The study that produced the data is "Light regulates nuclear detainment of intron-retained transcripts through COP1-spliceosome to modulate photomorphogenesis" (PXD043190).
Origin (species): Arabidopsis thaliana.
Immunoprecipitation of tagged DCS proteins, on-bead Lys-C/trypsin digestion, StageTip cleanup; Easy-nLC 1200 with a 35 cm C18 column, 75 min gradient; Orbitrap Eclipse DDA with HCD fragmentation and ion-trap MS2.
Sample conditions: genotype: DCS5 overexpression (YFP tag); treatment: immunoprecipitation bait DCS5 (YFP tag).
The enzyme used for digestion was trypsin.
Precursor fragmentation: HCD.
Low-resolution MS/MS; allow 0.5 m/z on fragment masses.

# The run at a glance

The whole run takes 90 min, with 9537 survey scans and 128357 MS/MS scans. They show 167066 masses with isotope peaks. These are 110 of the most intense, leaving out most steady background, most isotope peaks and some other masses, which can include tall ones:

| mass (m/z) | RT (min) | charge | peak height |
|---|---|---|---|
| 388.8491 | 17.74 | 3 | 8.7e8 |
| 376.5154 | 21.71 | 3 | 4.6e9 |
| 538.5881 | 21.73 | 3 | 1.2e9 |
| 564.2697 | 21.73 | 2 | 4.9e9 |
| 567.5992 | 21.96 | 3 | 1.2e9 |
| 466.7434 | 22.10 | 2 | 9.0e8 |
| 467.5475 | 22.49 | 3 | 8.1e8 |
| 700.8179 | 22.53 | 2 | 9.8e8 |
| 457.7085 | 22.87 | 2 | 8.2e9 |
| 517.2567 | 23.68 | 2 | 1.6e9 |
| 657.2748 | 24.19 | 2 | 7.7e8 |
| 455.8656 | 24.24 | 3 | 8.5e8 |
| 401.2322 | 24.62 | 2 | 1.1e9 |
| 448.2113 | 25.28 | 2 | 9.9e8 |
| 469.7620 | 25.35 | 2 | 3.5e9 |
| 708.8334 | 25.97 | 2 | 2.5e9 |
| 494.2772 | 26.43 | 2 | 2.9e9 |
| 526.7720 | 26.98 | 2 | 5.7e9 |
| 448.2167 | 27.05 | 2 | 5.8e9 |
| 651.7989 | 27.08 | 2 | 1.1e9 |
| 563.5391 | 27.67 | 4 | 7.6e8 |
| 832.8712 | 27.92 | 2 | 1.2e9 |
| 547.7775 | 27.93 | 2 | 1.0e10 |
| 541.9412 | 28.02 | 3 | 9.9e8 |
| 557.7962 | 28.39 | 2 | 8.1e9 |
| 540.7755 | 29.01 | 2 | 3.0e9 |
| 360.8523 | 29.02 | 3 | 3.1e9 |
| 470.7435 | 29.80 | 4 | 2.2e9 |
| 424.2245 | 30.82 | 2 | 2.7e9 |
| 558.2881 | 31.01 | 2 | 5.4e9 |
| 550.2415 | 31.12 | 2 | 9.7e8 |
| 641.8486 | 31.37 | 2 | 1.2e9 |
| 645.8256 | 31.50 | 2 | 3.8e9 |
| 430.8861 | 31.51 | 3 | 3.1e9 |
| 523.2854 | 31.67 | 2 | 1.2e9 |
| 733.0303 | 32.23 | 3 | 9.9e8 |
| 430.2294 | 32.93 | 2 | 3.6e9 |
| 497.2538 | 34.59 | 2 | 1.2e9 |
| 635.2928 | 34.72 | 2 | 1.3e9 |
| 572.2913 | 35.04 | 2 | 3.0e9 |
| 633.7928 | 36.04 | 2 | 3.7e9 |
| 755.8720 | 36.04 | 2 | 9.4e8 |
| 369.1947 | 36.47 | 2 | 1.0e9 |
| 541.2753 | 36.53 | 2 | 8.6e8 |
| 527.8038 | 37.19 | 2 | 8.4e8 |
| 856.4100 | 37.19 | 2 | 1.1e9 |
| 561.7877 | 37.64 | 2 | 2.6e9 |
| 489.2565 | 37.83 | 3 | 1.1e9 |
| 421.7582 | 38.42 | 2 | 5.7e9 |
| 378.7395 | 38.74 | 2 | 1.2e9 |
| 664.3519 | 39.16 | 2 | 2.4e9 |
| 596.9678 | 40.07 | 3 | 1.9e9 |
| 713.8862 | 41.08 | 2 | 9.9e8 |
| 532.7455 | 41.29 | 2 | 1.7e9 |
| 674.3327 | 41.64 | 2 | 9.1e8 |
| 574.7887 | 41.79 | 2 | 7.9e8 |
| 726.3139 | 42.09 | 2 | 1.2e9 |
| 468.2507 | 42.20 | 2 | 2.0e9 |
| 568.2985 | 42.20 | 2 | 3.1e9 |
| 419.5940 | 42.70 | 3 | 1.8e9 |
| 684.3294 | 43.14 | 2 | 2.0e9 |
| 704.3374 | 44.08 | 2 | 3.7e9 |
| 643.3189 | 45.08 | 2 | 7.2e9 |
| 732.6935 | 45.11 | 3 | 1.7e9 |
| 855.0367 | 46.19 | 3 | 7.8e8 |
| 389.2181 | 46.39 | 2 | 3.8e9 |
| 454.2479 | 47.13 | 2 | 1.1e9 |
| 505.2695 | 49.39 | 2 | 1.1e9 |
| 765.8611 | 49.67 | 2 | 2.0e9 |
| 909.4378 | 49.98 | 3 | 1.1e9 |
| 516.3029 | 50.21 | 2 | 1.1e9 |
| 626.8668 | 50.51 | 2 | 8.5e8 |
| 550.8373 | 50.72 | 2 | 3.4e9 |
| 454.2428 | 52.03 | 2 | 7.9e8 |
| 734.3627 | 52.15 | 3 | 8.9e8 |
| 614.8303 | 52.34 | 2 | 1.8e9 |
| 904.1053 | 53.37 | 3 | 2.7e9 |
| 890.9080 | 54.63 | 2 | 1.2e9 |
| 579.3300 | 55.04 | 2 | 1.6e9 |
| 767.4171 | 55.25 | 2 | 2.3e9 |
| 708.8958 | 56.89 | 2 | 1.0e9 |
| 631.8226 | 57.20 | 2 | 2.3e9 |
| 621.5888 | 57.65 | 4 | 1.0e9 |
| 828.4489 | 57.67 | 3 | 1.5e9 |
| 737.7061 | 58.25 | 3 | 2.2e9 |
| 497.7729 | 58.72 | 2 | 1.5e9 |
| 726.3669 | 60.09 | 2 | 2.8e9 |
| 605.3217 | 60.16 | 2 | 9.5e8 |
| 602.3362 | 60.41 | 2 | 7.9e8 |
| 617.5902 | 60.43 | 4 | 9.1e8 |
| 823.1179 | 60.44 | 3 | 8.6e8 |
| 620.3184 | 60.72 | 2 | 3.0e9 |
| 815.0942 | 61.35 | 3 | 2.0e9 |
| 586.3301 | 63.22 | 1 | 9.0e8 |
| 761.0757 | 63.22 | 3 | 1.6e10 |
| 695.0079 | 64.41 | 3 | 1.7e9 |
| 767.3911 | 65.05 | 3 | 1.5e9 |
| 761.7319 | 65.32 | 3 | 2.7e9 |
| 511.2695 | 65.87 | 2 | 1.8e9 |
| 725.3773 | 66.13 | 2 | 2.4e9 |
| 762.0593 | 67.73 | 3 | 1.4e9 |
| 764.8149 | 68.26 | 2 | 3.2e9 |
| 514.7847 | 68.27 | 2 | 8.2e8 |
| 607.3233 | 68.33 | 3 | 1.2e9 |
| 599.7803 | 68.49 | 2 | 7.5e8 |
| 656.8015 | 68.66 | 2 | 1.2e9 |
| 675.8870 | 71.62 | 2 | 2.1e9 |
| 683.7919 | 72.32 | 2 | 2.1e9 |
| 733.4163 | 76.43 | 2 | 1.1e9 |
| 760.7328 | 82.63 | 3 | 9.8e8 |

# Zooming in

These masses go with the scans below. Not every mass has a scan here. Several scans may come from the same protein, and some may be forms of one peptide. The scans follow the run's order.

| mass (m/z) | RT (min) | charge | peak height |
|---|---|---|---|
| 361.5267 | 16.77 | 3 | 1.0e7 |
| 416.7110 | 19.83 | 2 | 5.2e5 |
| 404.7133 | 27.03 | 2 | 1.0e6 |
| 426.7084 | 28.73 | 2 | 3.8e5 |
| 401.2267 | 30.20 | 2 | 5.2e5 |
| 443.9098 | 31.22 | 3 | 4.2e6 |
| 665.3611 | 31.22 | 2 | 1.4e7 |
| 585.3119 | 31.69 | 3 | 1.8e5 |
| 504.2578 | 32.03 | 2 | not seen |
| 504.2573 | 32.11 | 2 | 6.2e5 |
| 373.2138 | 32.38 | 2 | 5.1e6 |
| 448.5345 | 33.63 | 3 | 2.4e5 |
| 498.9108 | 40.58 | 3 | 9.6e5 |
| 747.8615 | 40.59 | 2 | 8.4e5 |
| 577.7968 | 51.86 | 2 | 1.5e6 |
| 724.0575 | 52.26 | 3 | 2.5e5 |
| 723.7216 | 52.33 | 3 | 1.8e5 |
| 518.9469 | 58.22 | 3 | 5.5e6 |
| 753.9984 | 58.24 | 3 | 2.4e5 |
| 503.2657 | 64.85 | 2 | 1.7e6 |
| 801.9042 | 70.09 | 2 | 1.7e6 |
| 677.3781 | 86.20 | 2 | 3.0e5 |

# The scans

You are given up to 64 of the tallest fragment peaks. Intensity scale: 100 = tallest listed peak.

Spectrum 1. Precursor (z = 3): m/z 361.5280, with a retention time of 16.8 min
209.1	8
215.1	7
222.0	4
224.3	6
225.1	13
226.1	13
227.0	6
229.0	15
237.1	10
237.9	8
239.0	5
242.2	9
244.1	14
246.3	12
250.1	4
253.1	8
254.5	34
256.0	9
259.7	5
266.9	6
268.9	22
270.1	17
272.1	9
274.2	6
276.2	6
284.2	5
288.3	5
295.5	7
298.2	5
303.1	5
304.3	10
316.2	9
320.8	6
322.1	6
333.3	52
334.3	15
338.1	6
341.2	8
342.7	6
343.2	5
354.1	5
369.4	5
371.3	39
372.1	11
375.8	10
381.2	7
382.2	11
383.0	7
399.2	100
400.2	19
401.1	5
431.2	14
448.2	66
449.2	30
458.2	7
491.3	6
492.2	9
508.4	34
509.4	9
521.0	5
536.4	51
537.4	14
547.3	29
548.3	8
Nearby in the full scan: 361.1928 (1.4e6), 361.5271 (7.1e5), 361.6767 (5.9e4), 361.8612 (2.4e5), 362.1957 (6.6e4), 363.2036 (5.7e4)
Assigned peaks: [(242.2, "a2"), (246.3, "y2"), (268.9, "b4^2"), (316.2, "y3-NH3"), (333.3, "y3"), (371.3, "a3"), (375.8, "b6^2"), (399.2, "b3"), (400.2, "b3+i"), (448.2, "y4"), (536.4, "b4"), (537.4, "b4+i"), (547.3, "y5"), (548.3, "y5+i")]
Best candidate: RLEHVDSAR
Assignment confidence: 0.99
Source protein: Monodehydroascorbate reductase 4, peroxisomal (MDAR4, Q9LK94)

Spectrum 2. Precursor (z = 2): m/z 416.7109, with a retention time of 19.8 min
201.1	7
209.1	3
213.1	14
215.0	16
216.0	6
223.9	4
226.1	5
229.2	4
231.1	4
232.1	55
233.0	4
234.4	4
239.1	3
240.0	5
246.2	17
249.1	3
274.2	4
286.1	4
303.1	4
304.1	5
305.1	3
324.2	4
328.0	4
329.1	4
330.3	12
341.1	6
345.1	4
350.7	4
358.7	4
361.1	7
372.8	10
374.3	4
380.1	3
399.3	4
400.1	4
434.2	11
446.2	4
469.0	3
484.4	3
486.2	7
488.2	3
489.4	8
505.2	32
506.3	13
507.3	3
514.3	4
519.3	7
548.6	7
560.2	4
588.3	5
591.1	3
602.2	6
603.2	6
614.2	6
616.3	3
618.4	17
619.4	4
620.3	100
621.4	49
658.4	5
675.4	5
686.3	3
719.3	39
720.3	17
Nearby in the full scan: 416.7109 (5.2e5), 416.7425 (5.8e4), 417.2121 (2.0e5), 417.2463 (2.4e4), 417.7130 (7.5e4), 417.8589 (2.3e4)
Assigned peaks: no assignments
Best candidate: none found

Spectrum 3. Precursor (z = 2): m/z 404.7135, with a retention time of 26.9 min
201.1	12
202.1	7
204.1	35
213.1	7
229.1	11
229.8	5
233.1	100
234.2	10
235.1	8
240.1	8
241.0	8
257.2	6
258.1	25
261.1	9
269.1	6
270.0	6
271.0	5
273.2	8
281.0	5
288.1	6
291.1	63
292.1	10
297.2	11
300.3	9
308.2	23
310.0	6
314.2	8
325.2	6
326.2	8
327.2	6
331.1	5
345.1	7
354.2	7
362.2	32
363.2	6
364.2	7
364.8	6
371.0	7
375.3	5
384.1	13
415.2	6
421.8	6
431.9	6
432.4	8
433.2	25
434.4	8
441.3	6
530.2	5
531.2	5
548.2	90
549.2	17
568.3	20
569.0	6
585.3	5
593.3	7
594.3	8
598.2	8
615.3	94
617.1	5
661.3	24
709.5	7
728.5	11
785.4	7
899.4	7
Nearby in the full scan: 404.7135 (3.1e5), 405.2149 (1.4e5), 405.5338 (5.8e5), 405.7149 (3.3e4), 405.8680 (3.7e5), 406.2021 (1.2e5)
Assigned peaks: [(204.1, "y2"), (233.1, "a2"), (261.1, "b2"), (273.2, "y3-H2O"), (291.1, "y3"), (331.1, "y7^2"), (362.2, "y4"), (363.2, "y4+i"), (415.2, "y5-H2O"), (433.2, "y5"), (530.2, "y6-H2O"), (531.2, "y6-NH3"), (548.2, "y6"), (549.2, "y6+i"), (661.3, "y7")]
Best candidate: FIDAASGK
Assignment confidence: 0.99
Source protein: Aldehyde dehydrogenase family 2 member C4 (ALDH2C4, Q56YU0)

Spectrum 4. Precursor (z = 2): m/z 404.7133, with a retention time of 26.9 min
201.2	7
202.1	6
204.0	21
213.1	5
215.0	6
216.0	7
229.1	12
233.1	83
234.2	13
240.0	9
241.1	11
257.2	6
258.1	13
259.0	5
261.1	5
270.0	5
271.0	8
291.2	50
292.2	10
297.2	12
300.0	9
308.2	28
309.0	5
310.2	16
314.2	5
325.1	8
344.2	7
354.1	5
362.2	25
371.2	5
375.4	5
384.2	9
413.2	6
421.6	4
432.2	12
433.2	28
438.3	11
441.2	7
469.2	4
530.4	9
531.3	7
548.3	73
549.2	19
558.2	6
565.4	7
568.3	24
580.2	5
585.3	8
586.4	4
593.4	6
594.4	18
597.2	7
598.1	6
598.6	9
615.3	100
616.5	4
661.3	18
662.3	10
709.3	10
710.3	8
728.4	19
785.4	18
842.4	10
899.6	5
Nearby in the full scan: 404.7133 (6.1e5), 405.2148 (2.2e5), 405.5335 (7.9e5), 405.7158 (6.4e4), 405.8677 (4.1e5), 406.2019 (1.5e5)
The same precursor as scan 3 and at about the same time. Recurring here: scan 3's b2, y2, y3, y4, y5, y6 and y7.
Assigned peaks: [(204.0, "y2"), (233.1, "a2"), (261.1, "b2"), (291.2, "y3"), (344.2, "y4-H2O"), (362.2, "y4"), (433.2, "y5"), (548.3, "y6"), (549.2, "y6+i"), (661.3, "y7")]
Best candidate: FIDAASGK
Assignment confidence: 0.99
Source protein: Aldehyde dehydrogenase family 2 member C4 (ALDH2C4, Q56YU0)

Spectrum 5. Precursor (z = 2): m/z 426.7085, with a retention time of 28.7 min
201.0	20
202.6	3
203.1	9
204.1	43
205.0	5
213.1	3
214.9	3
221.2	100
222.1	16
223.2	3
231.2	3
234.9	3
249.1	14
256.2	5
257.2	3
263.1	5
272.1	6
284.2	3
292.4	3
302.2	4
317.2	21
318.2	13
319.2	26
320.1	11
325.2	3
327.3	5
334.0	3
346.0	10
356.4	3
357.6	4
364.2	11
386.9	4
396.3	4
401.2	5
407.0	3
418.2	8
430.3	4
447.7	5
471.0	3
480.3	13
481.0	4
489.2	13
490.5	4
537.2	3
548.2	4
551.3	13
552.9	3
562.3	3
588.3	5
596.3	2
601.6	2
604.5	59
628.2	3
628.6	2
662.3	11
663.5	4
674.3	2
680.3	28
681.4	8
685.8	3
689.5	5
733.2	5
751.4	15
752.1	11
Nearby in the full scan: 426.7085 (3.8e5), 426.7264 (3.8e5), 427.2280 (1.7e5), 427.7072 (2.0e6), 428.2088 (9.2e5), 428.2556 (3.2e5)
Assigned peaks: [(204.1, "y2"), (221.2, "a2"), (231.2, "b2-H2O"), (249.1, "b2"), (302.2, "y3-NH3"), (319.2, "y3"), (364.2, "b3"), (401.2, "y4-NH3"), (489.2, "y5"), (604.5, "y6"), (751.4, "y7")]
Best candidate: TFDAVDGK
Assignment confidence: 0.99
Source protein: Choline/ethanolaminephosphotransferase 1 (AAPT1, O82567) (or a close relative)

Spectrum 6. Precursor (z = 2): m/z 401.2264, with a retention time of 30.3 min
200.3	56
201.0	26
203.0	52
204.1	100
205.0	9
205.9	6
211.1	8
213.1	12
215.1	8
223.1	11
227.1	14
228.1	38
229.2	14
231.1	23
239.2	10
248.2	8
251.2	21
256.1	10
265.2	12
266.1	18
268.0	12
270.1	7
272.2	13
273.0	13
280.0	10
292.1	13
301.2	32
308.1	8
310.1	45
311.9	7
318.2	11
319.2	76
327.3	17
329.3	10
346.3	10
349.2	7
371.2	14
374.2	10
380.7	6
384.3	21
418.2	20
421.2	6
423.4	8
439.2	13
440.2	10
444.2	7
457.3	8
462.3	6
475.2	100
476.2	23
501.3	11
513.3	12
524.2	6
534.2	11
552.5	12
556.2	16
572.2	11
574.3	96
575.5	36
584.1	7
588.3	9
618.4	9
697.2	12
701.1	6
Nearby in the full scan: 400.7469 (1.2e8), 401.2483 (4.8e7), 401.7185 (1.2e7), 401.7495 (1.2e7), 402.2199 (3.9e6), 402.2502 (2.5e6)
Assigned peaks: [(200.3, "a2"), (204.1, "y2"), (211.1, "b2-NH3"), (228.1, "b2"), (301.2, "y3-H2O"), (319.2, "y3"), (327.3, "b3"), (384.3, "b4"), (418.2, "y4"), (457.3, "y5-H2O"), (475.2, "y5"), (476.2, "y5+i"), (574.3, "y6"), (575.5, "y6+i")]
Best candidate: NLVGVDGK
Assignment confidence: 0.99
Source protein: Protein SIEVE ELEMENT OCCLUSION B (SEOB, Q9SS87)

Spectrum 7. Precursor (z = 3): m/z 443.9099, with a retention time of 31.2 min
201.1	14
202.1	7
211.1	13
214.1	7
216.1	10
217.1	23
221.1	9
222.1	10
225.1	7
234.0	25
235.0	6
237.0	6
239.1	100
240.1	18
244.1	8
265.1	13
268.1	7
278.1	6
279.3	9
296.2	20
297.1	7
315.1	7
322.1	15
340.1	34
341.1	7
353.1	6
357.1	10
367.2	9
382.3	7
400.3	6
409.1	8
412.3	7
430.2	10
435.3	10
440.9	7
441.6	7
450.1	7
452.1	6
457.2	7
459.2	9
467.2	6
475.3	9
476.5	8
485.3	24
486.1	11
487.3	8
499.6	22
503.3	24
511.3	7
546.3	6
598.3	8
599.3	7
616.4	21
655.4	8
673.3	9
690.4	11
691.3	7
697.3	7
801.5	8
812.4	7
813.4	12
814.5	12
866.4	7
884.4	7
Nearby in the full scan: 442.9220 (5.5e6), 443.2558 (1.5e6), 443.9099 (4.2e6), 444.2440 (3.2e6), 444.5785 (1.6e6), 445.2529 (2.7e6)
Assigned peaks: [(211.1, "a2"), (216.1, "y2-H2O"), (217.1, "y2-NH3"), (221.1, "b2-H2O"), (234.0, "y2"), (239.1, "b2"), (322.1, "b3-H2O"), (340.1, "b3"), (485.3, "b4-H2O"), (499.6, "b9^2"), (503.3, "b4"), (511.3, "y5-H2O"), (546.3, "y10^2"), (598.3, "b5-H2O"), (616.4, "b5"), (673.3, "b6"), (801.5, "b7")]
Best candidate: THTYIGKPVVTN
Assignment confidence: 0.99
Source protein: Large ribosomal subunit protein bL21c (RPL21, P51412)

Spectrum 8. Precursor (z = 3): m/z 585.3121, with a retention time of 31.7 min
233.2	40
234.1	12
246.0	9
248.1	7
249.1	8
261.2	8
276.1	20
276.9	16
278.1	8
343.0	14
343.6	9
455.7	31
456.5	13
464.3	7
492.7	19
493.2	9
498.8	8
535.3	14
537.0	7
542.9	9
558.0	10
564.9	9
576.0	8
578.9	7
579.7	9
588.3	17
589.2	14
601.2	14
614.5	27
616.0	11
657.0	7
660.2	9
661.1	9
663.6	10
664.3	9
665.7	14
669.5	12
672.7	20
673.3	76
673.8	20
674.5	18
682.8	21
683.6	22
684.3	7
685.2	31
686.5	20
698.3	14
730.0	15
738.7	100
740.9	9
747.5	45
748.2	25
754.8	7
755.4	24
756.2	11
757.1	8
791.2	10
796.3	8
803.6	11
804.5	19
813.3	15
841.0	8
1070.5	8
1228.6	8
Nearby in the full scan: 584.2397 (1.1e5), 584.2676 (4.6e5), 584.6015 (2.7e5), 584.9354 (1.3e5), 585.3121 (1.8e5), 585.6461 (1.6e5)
Assigned peaks: [(233.2, "a2"), (246.0, "y2"), (261.2, "b2"), (455.7, "y12^3"), (498.8, "y13^3"), (535.3, "y9^2"), (579.7, "precursor-H2O^3"), (614.5, "y11^2"), (682.8, "y12^2"), (685.2, "b6"), (698.3, "b12^2"), (747.5, "y13^2"), (754.8, "b13^2")]
Best candidate: FIEHGTPAQREELVK
Assignment confidence: 0.95
Source protein: Pumilio homolog 5 (APUM5, Q9LJX4)

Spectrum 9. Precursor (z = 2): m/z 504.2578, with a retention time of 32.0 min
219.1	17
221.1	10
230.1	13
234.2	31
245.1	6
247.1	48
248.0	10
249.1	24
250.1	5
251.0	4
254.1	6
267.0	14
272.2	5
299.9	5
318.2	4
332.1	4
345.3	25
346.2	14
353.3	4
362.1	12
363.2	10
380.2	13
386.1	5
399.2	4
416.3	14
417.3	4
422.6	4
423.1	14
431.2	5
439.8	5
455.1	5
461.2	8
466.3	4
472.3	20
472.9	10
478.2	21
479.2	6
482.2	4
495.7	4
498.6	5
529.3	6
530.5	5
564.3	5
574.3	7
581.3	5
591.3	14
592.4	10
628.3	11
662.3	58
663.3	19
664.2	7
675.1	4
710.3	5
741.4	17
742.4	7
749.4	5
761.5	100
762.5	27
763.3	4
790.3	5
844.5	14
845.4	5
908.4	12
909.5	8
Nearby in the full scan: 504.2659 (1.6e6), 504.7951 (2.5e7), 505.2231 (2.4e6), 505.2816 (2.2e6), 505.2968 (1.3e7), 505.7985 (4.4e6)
Assigned peaks: [(219.1, "a2"), (234.2, "y2"), (247.1, "b2"), (318.2, "a3"), (399.2, "b4-H2O"), (461.2, "y4-NH3"), (478.2, "y4"), (479.2, "y4+i"), (574.3, "y5-NH3"), (591.3, "y5"), (662.3, "y6"), (663.3, "y6+i"), (761.5, "y7"), (762.5, "y7+i"), (908.4, "y8"), (909.5, "y8+i")]
Best candidate: VM[+15.9949]VAIDESK
Assignment confidence: 0.99
Source protein: hypothetical protein (At3g58450, A0A384KMS3)

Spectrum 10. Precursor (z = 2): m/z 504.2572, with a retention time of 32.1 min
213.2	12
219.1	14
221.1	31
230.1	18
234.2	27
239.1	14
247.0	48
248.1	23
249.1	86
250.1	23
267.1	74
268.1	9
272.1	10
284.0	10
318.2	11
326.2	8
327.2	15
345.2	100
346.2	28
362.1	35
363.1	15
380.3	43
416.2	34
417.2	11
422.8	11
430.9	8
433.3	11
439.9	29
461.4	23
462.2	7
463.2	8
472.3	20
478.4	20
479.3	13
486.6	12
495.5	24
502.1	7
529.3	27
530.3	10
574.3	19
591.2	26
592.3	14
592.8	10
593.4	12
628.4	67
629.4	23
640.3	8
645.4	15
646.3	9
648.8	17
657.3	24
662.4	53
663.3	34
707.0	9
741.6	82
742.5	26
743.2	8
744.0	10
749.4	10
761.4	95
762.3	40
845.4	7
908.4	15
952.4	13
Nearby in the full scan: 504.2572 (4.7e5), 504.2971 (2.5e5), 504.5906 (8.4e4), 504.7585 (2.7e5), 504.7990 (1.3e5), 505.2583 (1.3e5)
Same precursor as scan 9 and at about the same time. Shared peaks include that scan's b2, y2, y5, y6, y7 and y8.
Assigned peaks: [(219.1, "a2"), (234.2, "y2"), (247.0, "b2"), (318.2, "a3"), (495.5, "precursor-H2O^2"), (591.2, "y5"), (645.4, "b6"), (662.4, "y6"), (761.4, "y7"), (762.3, "y7+i"), (908.4, "y8")]
Best candidate: VM[+15.9949]VAIDESK
Assignment confidence: 0.99
Source protein: hypothetical protein (At3g58450, A0A384KMS3)

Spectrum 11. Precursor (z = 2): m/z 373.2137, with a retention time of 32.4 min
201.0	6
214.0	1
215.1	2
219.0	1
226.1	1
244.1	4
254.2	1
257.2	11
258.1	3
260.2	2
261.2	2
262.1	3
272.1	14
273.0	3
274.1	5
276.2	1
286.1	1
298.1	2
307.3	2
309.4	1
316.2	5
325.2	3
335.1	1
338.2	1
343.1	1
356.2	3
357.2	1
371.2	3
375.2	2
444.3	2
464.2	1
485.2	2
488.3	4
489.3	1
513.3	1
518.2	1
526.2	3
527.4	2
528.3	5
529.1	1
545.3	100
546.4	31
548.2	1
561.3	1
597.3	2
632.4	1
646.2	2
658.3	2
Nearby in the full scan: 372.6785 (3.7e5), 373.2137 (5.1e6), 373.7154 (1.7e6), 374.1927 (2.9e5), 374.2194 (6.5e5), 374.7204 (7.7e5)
Assigned peaks: [(201.0, "b2"), (244.1, "y2-NH3"), (258.1, "b3"), (261.2, "y2"), (356.2, "y3-H2O"), (485.2, "b5"), (488.3, "y4"), (489.3, "y4+i"), (528.3, "y5-NH3"), (529.1, "y5-NH3+i"), (545.3, "y5"), (546.4, "y5+i"), (658.3, "y6")]
Best candidate: SLGNLNK
Assignment confidence: 0.60
Source protein: Probable leucine-rich repeat receptor-like protein kinase At2g33170 (At2g33170, O49318), if the peptide is right

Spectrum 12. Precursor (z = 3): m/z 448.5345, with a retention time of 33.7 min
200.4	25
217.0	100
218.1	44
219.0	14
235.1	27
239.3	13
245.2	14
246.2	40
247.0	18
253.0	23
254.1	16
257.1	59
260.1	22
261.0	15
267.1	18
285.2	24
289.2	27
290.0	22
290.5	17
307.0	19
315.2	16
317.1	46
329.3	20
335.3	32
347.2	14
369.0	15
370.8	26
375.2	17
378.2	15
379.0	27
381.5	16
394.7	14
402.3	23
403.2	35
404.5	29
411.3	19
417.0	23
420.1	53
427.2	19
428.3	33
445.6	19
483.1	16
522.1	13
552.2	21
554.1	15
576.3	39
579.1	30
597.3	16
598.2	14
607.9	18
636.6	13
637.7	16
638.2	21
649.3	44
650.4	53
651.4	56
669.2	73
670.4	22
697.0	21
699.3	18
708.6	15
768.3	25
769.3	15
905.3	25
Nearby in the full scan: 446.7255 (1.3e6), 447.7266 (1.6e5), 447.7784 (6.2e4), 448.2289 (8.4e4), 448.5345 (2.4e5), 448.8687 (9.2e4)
Assigned peaks: [(260.1, "y2"), (317.1, "y3"), (335.3, "b6^2"), (554.1, "b5"), (576.3, "y5"), (669.2, "b6"), (768.3, "b7"), (769.3, "b7+i"), (905.3, "y8")]
Best candidate: ADDHDDVMQGIK
Assignment confidence: 0.99
Source protein: Protein SIEVE ELEMENT OCCLUSION B (SEOB, Q9SS87)

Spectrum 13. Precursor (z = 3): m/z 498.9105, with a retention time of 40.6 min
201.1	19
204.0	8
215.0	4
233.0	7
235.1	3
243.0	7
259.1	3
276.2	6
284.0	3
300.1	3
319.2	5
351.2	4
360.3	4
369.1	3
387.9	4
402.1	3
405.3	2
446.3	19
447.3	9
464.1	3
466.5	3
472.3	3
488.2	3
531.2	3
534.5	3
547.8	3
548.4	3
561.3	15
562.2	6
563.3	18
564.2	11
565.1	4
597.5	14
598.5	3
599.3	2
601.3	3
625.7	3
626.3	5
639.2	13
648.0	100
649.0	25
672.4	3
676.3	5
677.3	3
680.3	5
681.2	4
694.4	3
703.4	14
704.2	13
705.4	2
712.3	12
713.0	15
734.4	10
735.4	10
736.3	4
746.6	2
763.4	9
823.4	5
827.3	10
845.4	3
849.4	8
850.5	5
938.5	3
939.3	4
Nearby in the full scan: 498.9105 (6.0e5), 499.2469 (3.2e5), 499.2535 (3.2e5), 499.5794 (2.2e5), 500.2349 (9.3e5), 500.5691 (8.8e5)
Assigned peaks: [(201.1, "b2"), (276.2, "y2"), (446.3, "y4"), (547.8, "y9^2"), (561.3, "y5"), (562.2, "y5+i"), (597.5, "y10^2"), (648.0, "y11^2"), (672.4, "b6"), (676.3, "y6"), (703.4, "y12-H2O^2"), (712.3, "y12^2"), (823.4, "y7"), (938.5, "y8")]
Best candidate: AETVRDFDDGLTR
Assignment confidence: 0.99
Source protein: hypothetical protein (AT9943_LOCUS13278, A0A7G2EVQ0)

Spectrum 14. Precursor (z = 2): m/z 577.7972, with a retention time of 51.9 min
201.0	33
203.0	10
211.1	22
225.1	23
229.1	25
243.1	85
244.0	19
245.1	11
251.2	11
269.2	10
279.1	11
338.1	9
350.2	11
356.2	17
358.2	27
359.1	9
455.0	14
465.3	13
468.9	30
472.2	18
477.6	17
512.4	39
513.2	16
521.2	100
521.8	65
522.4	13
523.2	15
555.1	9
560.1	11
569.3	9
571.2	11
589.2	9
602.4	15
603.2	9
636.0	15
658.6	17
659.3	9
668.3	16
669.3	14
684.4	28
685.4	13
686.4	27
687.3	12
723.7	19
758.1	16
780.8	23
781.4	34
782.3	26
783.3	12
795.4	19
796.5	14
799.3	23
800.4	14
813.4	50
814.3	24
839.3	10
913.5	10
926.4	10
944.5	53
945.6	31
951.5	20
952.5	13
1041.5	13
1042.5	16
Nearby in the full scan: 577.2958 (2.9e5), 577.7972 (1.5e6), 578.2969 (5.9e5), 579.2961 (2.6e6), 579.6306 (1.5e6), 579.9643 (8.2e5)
Assigned peaks: [(211.1, "b2"), (225.1, "y2-H2O"), (243.1, "y2"), (356.2, "y3"), (512.4, "y9-H2O^2"), (521.2, "y9^2"), (668.3, "b6-H2O"), (684.4, "y6"), (685.4, "y6+i"), (686.4, "b6"), (687.3, "b6+i"), (781.4, "b7-H2O"), (795.4, "y7-H2O"), (799.3, "b7"), (800.4, "b7+i"), (813.4, "y7"), (814.3, "y7+i"), (944.5, "y8"), (945.6, "y8+i"), (1041.5, "y9")]
Best candidate: LPMENTLIHS
Assignment confidence: 0.99
Source protein: Aspartyl protease AED3 (AED3, O04496)

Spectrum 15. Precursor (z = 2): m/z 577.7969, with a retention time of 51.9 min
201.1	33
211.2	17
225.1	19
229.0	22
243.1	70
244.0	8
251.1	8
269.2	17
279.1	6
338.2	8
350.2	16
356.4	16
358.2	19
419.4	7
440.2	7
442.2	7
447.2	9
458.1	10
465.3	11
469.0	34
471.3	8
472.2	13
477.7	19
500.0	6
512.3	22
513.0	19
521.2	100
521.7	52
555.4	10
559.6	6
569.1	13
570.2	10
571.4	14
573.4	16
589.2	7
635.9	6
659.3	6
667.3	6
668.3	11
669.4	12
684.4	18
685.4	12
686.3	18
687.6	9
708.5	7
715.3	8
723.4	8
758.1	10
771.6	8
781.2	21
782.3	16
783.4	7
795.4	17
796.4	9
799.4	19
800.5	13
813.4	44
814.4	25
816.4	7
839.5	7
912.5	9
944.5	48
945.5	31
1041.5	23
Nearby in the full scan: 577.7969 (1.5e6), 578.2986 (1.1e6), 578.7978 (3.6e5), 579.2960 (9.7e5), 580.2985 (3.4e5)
The same precursor as scan 14 and at about the same time. Recurring here: that scan's b6, b7, y2, y6, y7, y8, y9 and y9^2.
Assigned peaks: [(211.2, "b2"), (243.1, "y2"), (338.2, "y3-H2O"), (471.3, "b4"), (521.2, "y9^2"), (569.1, "precursor-H2O^2"), (667.3, "y6-NH3"), (668.3, "b6-H2O"), (684.4, "y6"), (686.3, "b6"), (795.4, "y7-H2O"), (799.4, "b7"), (800.5, "b7+i"), (813.4, "y7"), (814.4, "y7+i"), (912.5, "b8"), (944.5, "y8"), (945.5, "y8+i"), (1041.5, "y9")]
Best candidate: LPMENTLIHS
Assignment confidence: 0.99
Source protein: Aspartyl protease AED3 (AED3, O04496)

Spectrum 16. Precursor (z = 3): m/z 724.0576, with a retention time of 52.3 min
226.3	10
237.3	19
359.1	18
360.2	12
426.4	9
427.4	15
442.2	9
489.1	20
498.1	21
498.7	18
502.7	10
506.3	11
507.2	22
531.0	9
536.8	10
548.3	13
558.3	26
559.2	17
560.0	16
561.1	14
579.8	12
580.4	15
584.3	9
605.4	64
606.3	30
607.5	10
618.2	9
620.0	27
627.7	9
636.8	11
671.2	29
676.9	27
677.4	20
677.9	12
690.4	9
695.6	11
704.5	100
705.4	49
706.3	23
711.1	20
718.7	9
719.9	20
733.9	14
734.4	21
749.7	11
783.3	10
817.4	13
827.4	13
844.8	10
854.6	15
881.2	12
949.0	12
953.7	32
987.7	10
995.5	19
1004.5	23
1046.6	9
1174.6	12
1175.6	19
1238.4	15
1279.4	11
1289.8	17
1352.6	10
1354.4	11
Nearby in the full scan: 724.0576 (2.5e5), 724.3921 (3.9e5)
Assigned peaks: [(359.1, "y3"), (506.3, "y4"), (558.3, "b4"), (605.4, "y5"), (606.3, "y5+i"), (620.0, "b10^2"), (671.2, "b5"), (676.9, "b11^2"), (704.5, "y6"), (705.4, "y6+i"), (733.9, "b12^2"), (783.3, "b13^2"), (817.4, "y7"), (995.5, "b8"), (1046.6, "y9"), (1174.6, "y10"), (1238.4, "b10"), (1352.6, "b11")]
Best candidate: TYHRIPINQDNIVVFPSR with an M+1 precursor
Assignment confidence: 0.99
Source protein: Methionine S-methyltransferase (MMT1, Q9LTB2)

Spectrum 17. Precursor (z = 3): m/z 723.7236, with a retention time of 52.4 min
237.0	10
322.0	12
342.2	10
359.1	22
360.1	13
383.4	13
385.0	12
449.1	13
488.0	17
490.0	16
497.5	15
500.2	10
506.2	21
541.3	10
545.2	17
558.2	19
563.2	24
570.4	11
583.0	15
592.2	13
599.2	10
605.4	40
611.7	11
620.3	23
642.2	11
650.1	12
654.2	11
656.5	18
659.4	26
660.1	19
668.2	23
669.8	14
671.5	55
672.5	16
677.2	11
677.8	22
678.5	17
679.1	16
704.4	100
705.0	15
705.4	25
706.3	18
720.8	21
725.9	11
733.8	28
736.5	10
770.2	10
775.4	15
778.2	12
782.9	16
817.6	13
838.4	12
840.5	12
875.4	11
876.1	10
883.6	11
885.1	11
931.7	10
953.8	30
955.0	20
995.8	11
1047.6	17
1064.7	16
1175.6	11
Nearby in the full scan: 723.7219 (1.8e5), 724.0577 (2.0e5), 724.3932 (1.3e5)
Assigned peaks: [(237.0, "a2"), (359.1, "y3"), (385.0, "b6^2"), (506.2, "y4"), (558.2, "b4"), (605.4, "y5"), (671.5, "b5"), (672.5, "b5+i"), (677.2, "b11^2"), (704.4, "y6"), (782.9, "b13^2"), (817.6, "y7")]
Best candidate: TYHRIPINQDNIVVFPSR
Assignment confidence: 0.99
Source protein: Methionine S-methyltransferase (MMT1, Q9LTB2)

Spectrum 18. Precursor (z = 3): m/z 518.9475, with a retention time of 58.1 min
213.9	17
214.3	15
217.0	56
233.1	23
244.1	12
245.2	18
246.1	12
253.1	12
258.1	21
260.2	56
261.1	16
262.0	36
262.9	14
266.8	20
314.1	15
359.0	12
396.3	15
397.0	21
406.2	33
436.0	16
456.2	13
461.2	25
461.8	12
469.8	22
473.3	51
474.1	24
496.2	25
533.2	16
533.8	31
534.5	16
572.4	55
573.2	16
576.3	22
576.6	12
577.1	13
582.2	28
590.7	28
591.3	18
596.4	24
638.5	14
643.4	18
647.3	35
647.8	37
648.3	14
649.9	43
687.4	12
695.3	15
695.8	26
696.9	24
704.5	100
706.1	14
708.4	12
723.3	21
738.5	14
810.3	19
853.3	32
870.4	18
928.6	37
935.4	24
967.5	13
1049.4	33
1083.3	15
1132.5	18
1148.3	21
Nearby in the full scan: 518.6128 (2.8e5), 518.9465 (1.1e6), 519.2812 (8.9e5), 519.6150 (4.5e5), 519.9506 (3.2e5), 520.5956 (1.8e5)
Assigned peaks: [(244.1, "b2-H2O"), (260.2, "y2"), (262.0, "b2"), (314.1, "b5^2"), (436.0, "b7^2"), (473.3, "y4"), (533.8, "y9^2"), (572.4, "y5"), (590.7, "y10^2"), (647.8, "y11^2"), (704.5, "y12^2"), (870.4, "b7"), (928.6, "y8")]
Best candidate: FNIDHNELVNVIK
Assignment confidence: 0.99
Source protein: Phenylalanine--tRNA ligase alpha subunit, cytoplasmic (At4g39280, Q9T034)

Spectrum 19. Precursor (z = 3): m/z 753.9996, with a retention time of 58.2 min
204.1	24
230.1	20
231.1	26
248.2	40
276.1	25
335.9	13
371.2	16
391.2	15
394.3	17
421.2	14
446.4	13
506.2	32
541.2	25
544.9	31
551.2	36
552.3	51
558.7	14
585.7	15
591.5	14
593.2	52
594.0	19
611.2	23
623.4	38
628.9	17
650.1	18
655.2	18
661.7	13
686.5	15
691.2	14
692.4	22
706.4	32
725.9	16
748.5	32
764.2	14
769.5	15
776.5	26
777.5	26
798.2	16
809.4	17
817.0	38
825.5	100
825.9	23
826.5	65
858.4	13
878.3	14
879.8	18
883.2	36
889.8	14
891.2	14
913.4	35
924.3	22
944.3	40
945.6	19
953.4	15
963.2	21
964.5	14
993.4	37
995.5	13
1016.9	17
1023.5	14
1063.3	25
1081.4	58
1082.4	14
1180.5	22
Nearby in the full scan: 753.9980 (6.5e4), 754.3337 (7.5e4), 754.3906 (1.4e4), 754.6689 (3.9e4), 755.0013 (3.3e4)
Assigned peaks: [(204.1, "y2"), (248.2, "a2"), (276.1, "b2"), (421.2, "b3-H2O or y11-H2O^3"), (593.2, "b5-H2O or y5-H2O"), (611.2, "y5 or b5"), (691.2, "b6-NH3"), (809.4, "b7"), (825.5, "y15^2 or b15^2"), (883.2, "y16^2"), (944.3, "y8"), (993.4, "y18^2"), (1081.4, "y9"), (1082.4, "y9+i"), (1180.5, "y10")]
Best candidate: QFYGDPTGDVVHFGEYEDGK
Assignment confidence: 0.99
Source protein: Monodehydroascorbate reductase 4, peroxisomal (MDAR4, Q9LK94)

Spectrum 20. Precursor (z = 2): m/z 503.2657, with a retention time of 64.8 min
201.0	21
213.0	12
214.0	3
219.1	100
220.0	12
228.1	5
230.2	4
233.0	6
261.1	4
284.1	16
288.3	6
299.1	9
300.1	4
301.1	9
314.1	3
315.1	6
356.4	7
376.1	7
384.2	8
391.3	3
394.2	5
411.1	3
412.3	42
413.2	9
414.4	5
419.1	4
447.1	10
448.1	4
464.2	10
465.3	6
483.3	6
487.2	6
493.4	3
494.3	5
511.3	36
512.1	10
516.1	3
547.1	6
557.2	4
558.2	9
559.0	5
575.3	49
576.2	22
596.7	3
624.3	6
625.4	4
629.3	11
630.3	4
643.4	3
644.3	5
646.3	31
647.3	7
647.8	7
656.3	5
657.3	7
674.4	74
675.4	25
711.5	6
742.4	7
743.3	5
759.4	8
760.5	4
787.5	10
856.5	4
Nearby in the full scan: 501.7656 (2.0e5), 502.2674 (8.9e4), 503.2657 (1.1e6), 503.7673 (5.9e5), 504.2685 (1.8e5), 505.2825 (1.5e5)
Assigned peaks: [(201.0, "y2-H2O"), (219.1, "y2"), (233.0, "a2"), (261.1, "b2"), (376.1, "b3"), (447.1, "b4"), (557.2, "b5-H2O"), (558.2, "b5-NH3"), (575.3, "b5"), (576.2, "b5+i"), (656.3, "b6-H2O"), (657.3, "b6-NH3"), (674.4, "b6"), (675.4, "b6+i"), (787.5, "b7"), (856.5, "b8-H2O")]
Best candidate: YPDAQVISL
Assignment confidence: 0.99
Source protein: LL-diaminopimelate aminotransferase, chloroplastic (DAP, Q93ZN9)

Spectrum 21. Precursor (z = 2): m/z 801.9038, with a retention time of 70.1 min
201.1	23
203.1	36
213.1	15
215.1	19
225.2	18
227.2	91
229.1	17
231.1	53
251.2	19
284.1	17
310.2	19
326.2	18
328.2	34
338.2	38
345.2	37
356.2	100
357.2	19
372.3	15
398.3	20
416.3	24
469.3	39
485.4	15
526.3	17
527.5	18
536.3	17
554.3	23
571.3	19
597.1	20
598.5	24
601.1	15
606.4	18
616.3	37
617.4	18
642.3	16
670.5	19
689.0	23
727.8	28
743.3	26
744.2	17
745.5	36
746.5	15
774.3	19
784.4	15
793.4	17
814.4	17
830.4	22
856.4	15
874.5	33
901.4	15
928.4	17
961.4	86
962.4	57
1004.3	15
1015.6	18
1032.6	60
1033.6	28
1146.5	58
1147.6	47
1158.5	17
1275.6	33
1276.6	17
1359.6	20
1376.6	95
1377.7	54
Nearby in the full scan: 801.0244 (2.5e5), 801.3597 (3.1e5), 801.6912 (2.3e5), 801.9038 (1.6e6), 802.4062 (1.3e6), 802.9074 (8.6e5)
Assigned peaks: [(201.1, "y2-H2O"), (227.2, "b2"), (310.2, "b3-H2O"), (328.2, "b3"), (338.2, "y3-H2O"), (356.2, "y3"), (357.2, "y3+i"), (469.3, "y4"), (554.3, "b5-NH3"), (571.3, "b5"), (616.3, "y5"), (617.4, "y5+i"), (642.3, "b6"), (689.0, "y12^2"), (745.5, "y6 or y13^2"), (830.4, "a8"), (874.5, "y7"), (961.4, "y8"), (962.4, "y8+i"), (1032.6, "y9"), (1033.6, "y9+i"), (1146.5, "y10"), (1147.6, "y10+i"), (1275.6, "y11"), (1276.6, "y11+i"), (1359.6, "y12-NH3"), (1376.6, "y12"), (1377.7, "y12+i")]
Best candidate: LITENASEEFLHSL
Assignment confidence: 0.99
Source protein: Methionine S-methyltransferase (MMT1, Q9LTB2)

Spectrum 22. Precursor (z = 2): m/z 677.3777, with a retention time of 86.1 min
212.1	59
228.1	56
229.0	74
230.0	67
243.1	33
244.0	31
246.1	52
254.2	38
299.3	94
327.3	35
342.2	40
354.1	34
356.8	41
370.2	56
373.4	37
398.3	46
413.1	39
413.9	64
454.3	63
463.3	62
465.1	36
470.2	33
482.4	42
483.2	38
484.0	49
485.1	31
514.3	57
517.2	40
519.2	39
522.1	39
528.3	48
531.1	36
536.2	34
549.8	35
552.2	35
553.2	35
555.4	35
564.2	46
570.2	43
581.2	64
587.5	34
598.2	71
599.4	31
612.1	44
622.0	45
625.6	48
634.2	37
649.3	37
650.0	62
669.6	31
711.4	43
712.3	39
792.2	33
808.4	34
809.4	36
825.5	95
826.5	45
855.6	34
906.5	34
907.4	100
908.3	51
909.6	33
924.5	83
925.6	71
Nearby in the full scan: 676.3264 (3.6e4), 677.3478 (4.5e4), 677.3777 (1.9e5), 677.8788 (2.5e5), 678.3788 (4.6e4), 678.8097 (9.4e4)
Assigned peaks: [(243.1, "b2"), (246.1, "y2"), (598.2, "b6"), (599.4, "b6+i"), (711.4, "b7"), (825.5, "b8"), (826.5, "b8+i"), (855.6, "y8"), (924.5, "b9")]
Best candidate: QNANAVLNVIANL
Assignment confidence: 0.99
Source protein: Aspartyl protease AED3 (AED3, O04496)

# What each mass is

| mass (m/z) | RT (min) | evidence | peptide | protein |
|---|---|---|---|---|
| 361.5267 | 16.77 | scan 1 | RLEHVDSAR | MDAR4 |
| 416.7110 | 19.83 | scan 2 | no label | - |
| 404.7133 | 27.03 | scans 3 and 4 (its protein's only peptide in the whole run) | FIDAASGK | ALDH2C4 (rests on one peptide) |
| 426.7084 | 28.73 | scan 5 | TFDAVDGK | AAPT1 (or a close relative) |
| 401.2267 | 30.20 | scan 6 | NLVGVDGK | SEOB |
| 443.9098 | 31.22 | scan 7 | THTYIGKPVVTN | RPL21 |
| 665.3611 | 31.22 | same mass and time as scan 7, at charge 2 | THTYIGKPVVTN | RPL21 |
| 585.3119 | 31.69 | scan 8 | FIEHGTPAQREELVK | APUM5 |
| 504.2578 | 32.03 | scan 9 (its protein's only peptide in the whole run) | VM[+15.9949]VAIDESK | hypothetical protein (A0A384KMS3) (rests on one peptide) |
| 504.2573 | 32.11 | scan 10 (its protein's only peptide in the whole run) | VM[+15.9949]VAIDESK | hypothetical protein (A0A384KMS3) (rests on one peptide) |
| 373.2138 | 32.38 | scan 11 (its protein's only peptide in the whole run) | SLGNLNK (uncertain) | At2g33170, if the peptide is right (rests on one peptide) |
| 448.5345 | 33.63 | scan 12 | ADDHDDVMQGIK | SEOB |
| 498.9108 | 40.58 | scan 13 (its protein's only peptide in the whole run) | AETVRDFDDGLTR | hypothetical protein (A0A7G2EVQ0) (rests on one peptide) |
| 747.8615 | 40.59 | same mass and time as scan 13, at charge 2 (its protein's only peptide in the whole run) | AETVRDFDDGLTR | hypothetical protein (A0A7G2EVQ0) (rests on one peptide) |
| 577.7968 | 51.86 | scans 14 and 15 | LPMENTLIHS | AED3 |
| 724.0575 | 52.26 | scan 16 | TYHRIPINQDNIVVFPSR with an M+1 precursor | MMT1 |
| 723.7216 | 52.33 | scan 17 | TYHRIPINQDNIVVFPSR | MMT1 |
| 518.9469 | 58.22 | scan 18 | FNIDHNELVNVIK | At4g39280 |
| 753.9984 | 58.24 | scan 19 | QFYGDPTGDVVHFGEYEDGK | MDAR4 |
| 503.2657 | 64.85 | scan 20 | YPDAQVISL | DAP |
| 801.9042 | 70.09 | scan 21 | LITENASEEFLHSL | MMT1 |
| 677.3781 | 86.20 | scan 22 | QNANAVLNVIANL | AED3 |

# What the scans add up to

- Scans 1 and 19: 2 peptides of Monodehydroascorbate reductase 4, peroxisomal (MDAR4, Q9LK94). These scans cover residues 310-318 and 353-372 of its 488 residues.
- Scans 6 and 12: 2 peptides of Protein SIEVE ELEMENT OCCLUSION B (SEOB, Q9SS87). These scans cover residues 386-393 and 612-623 of its 740 residues.
- Scans 14, 15 and 22: 2 peptides of Aspartyl protease AED3 (AED3, O04496). These scans cover residues 389-398 and 413-425 of its 449 residues.
- Scans 16, 17 and 21: 2 peptides of Methionine S-methyltransferase (MMT1, Q9LTB2). These scans cover residues 221-234 and 437-454 of its 1071 residues.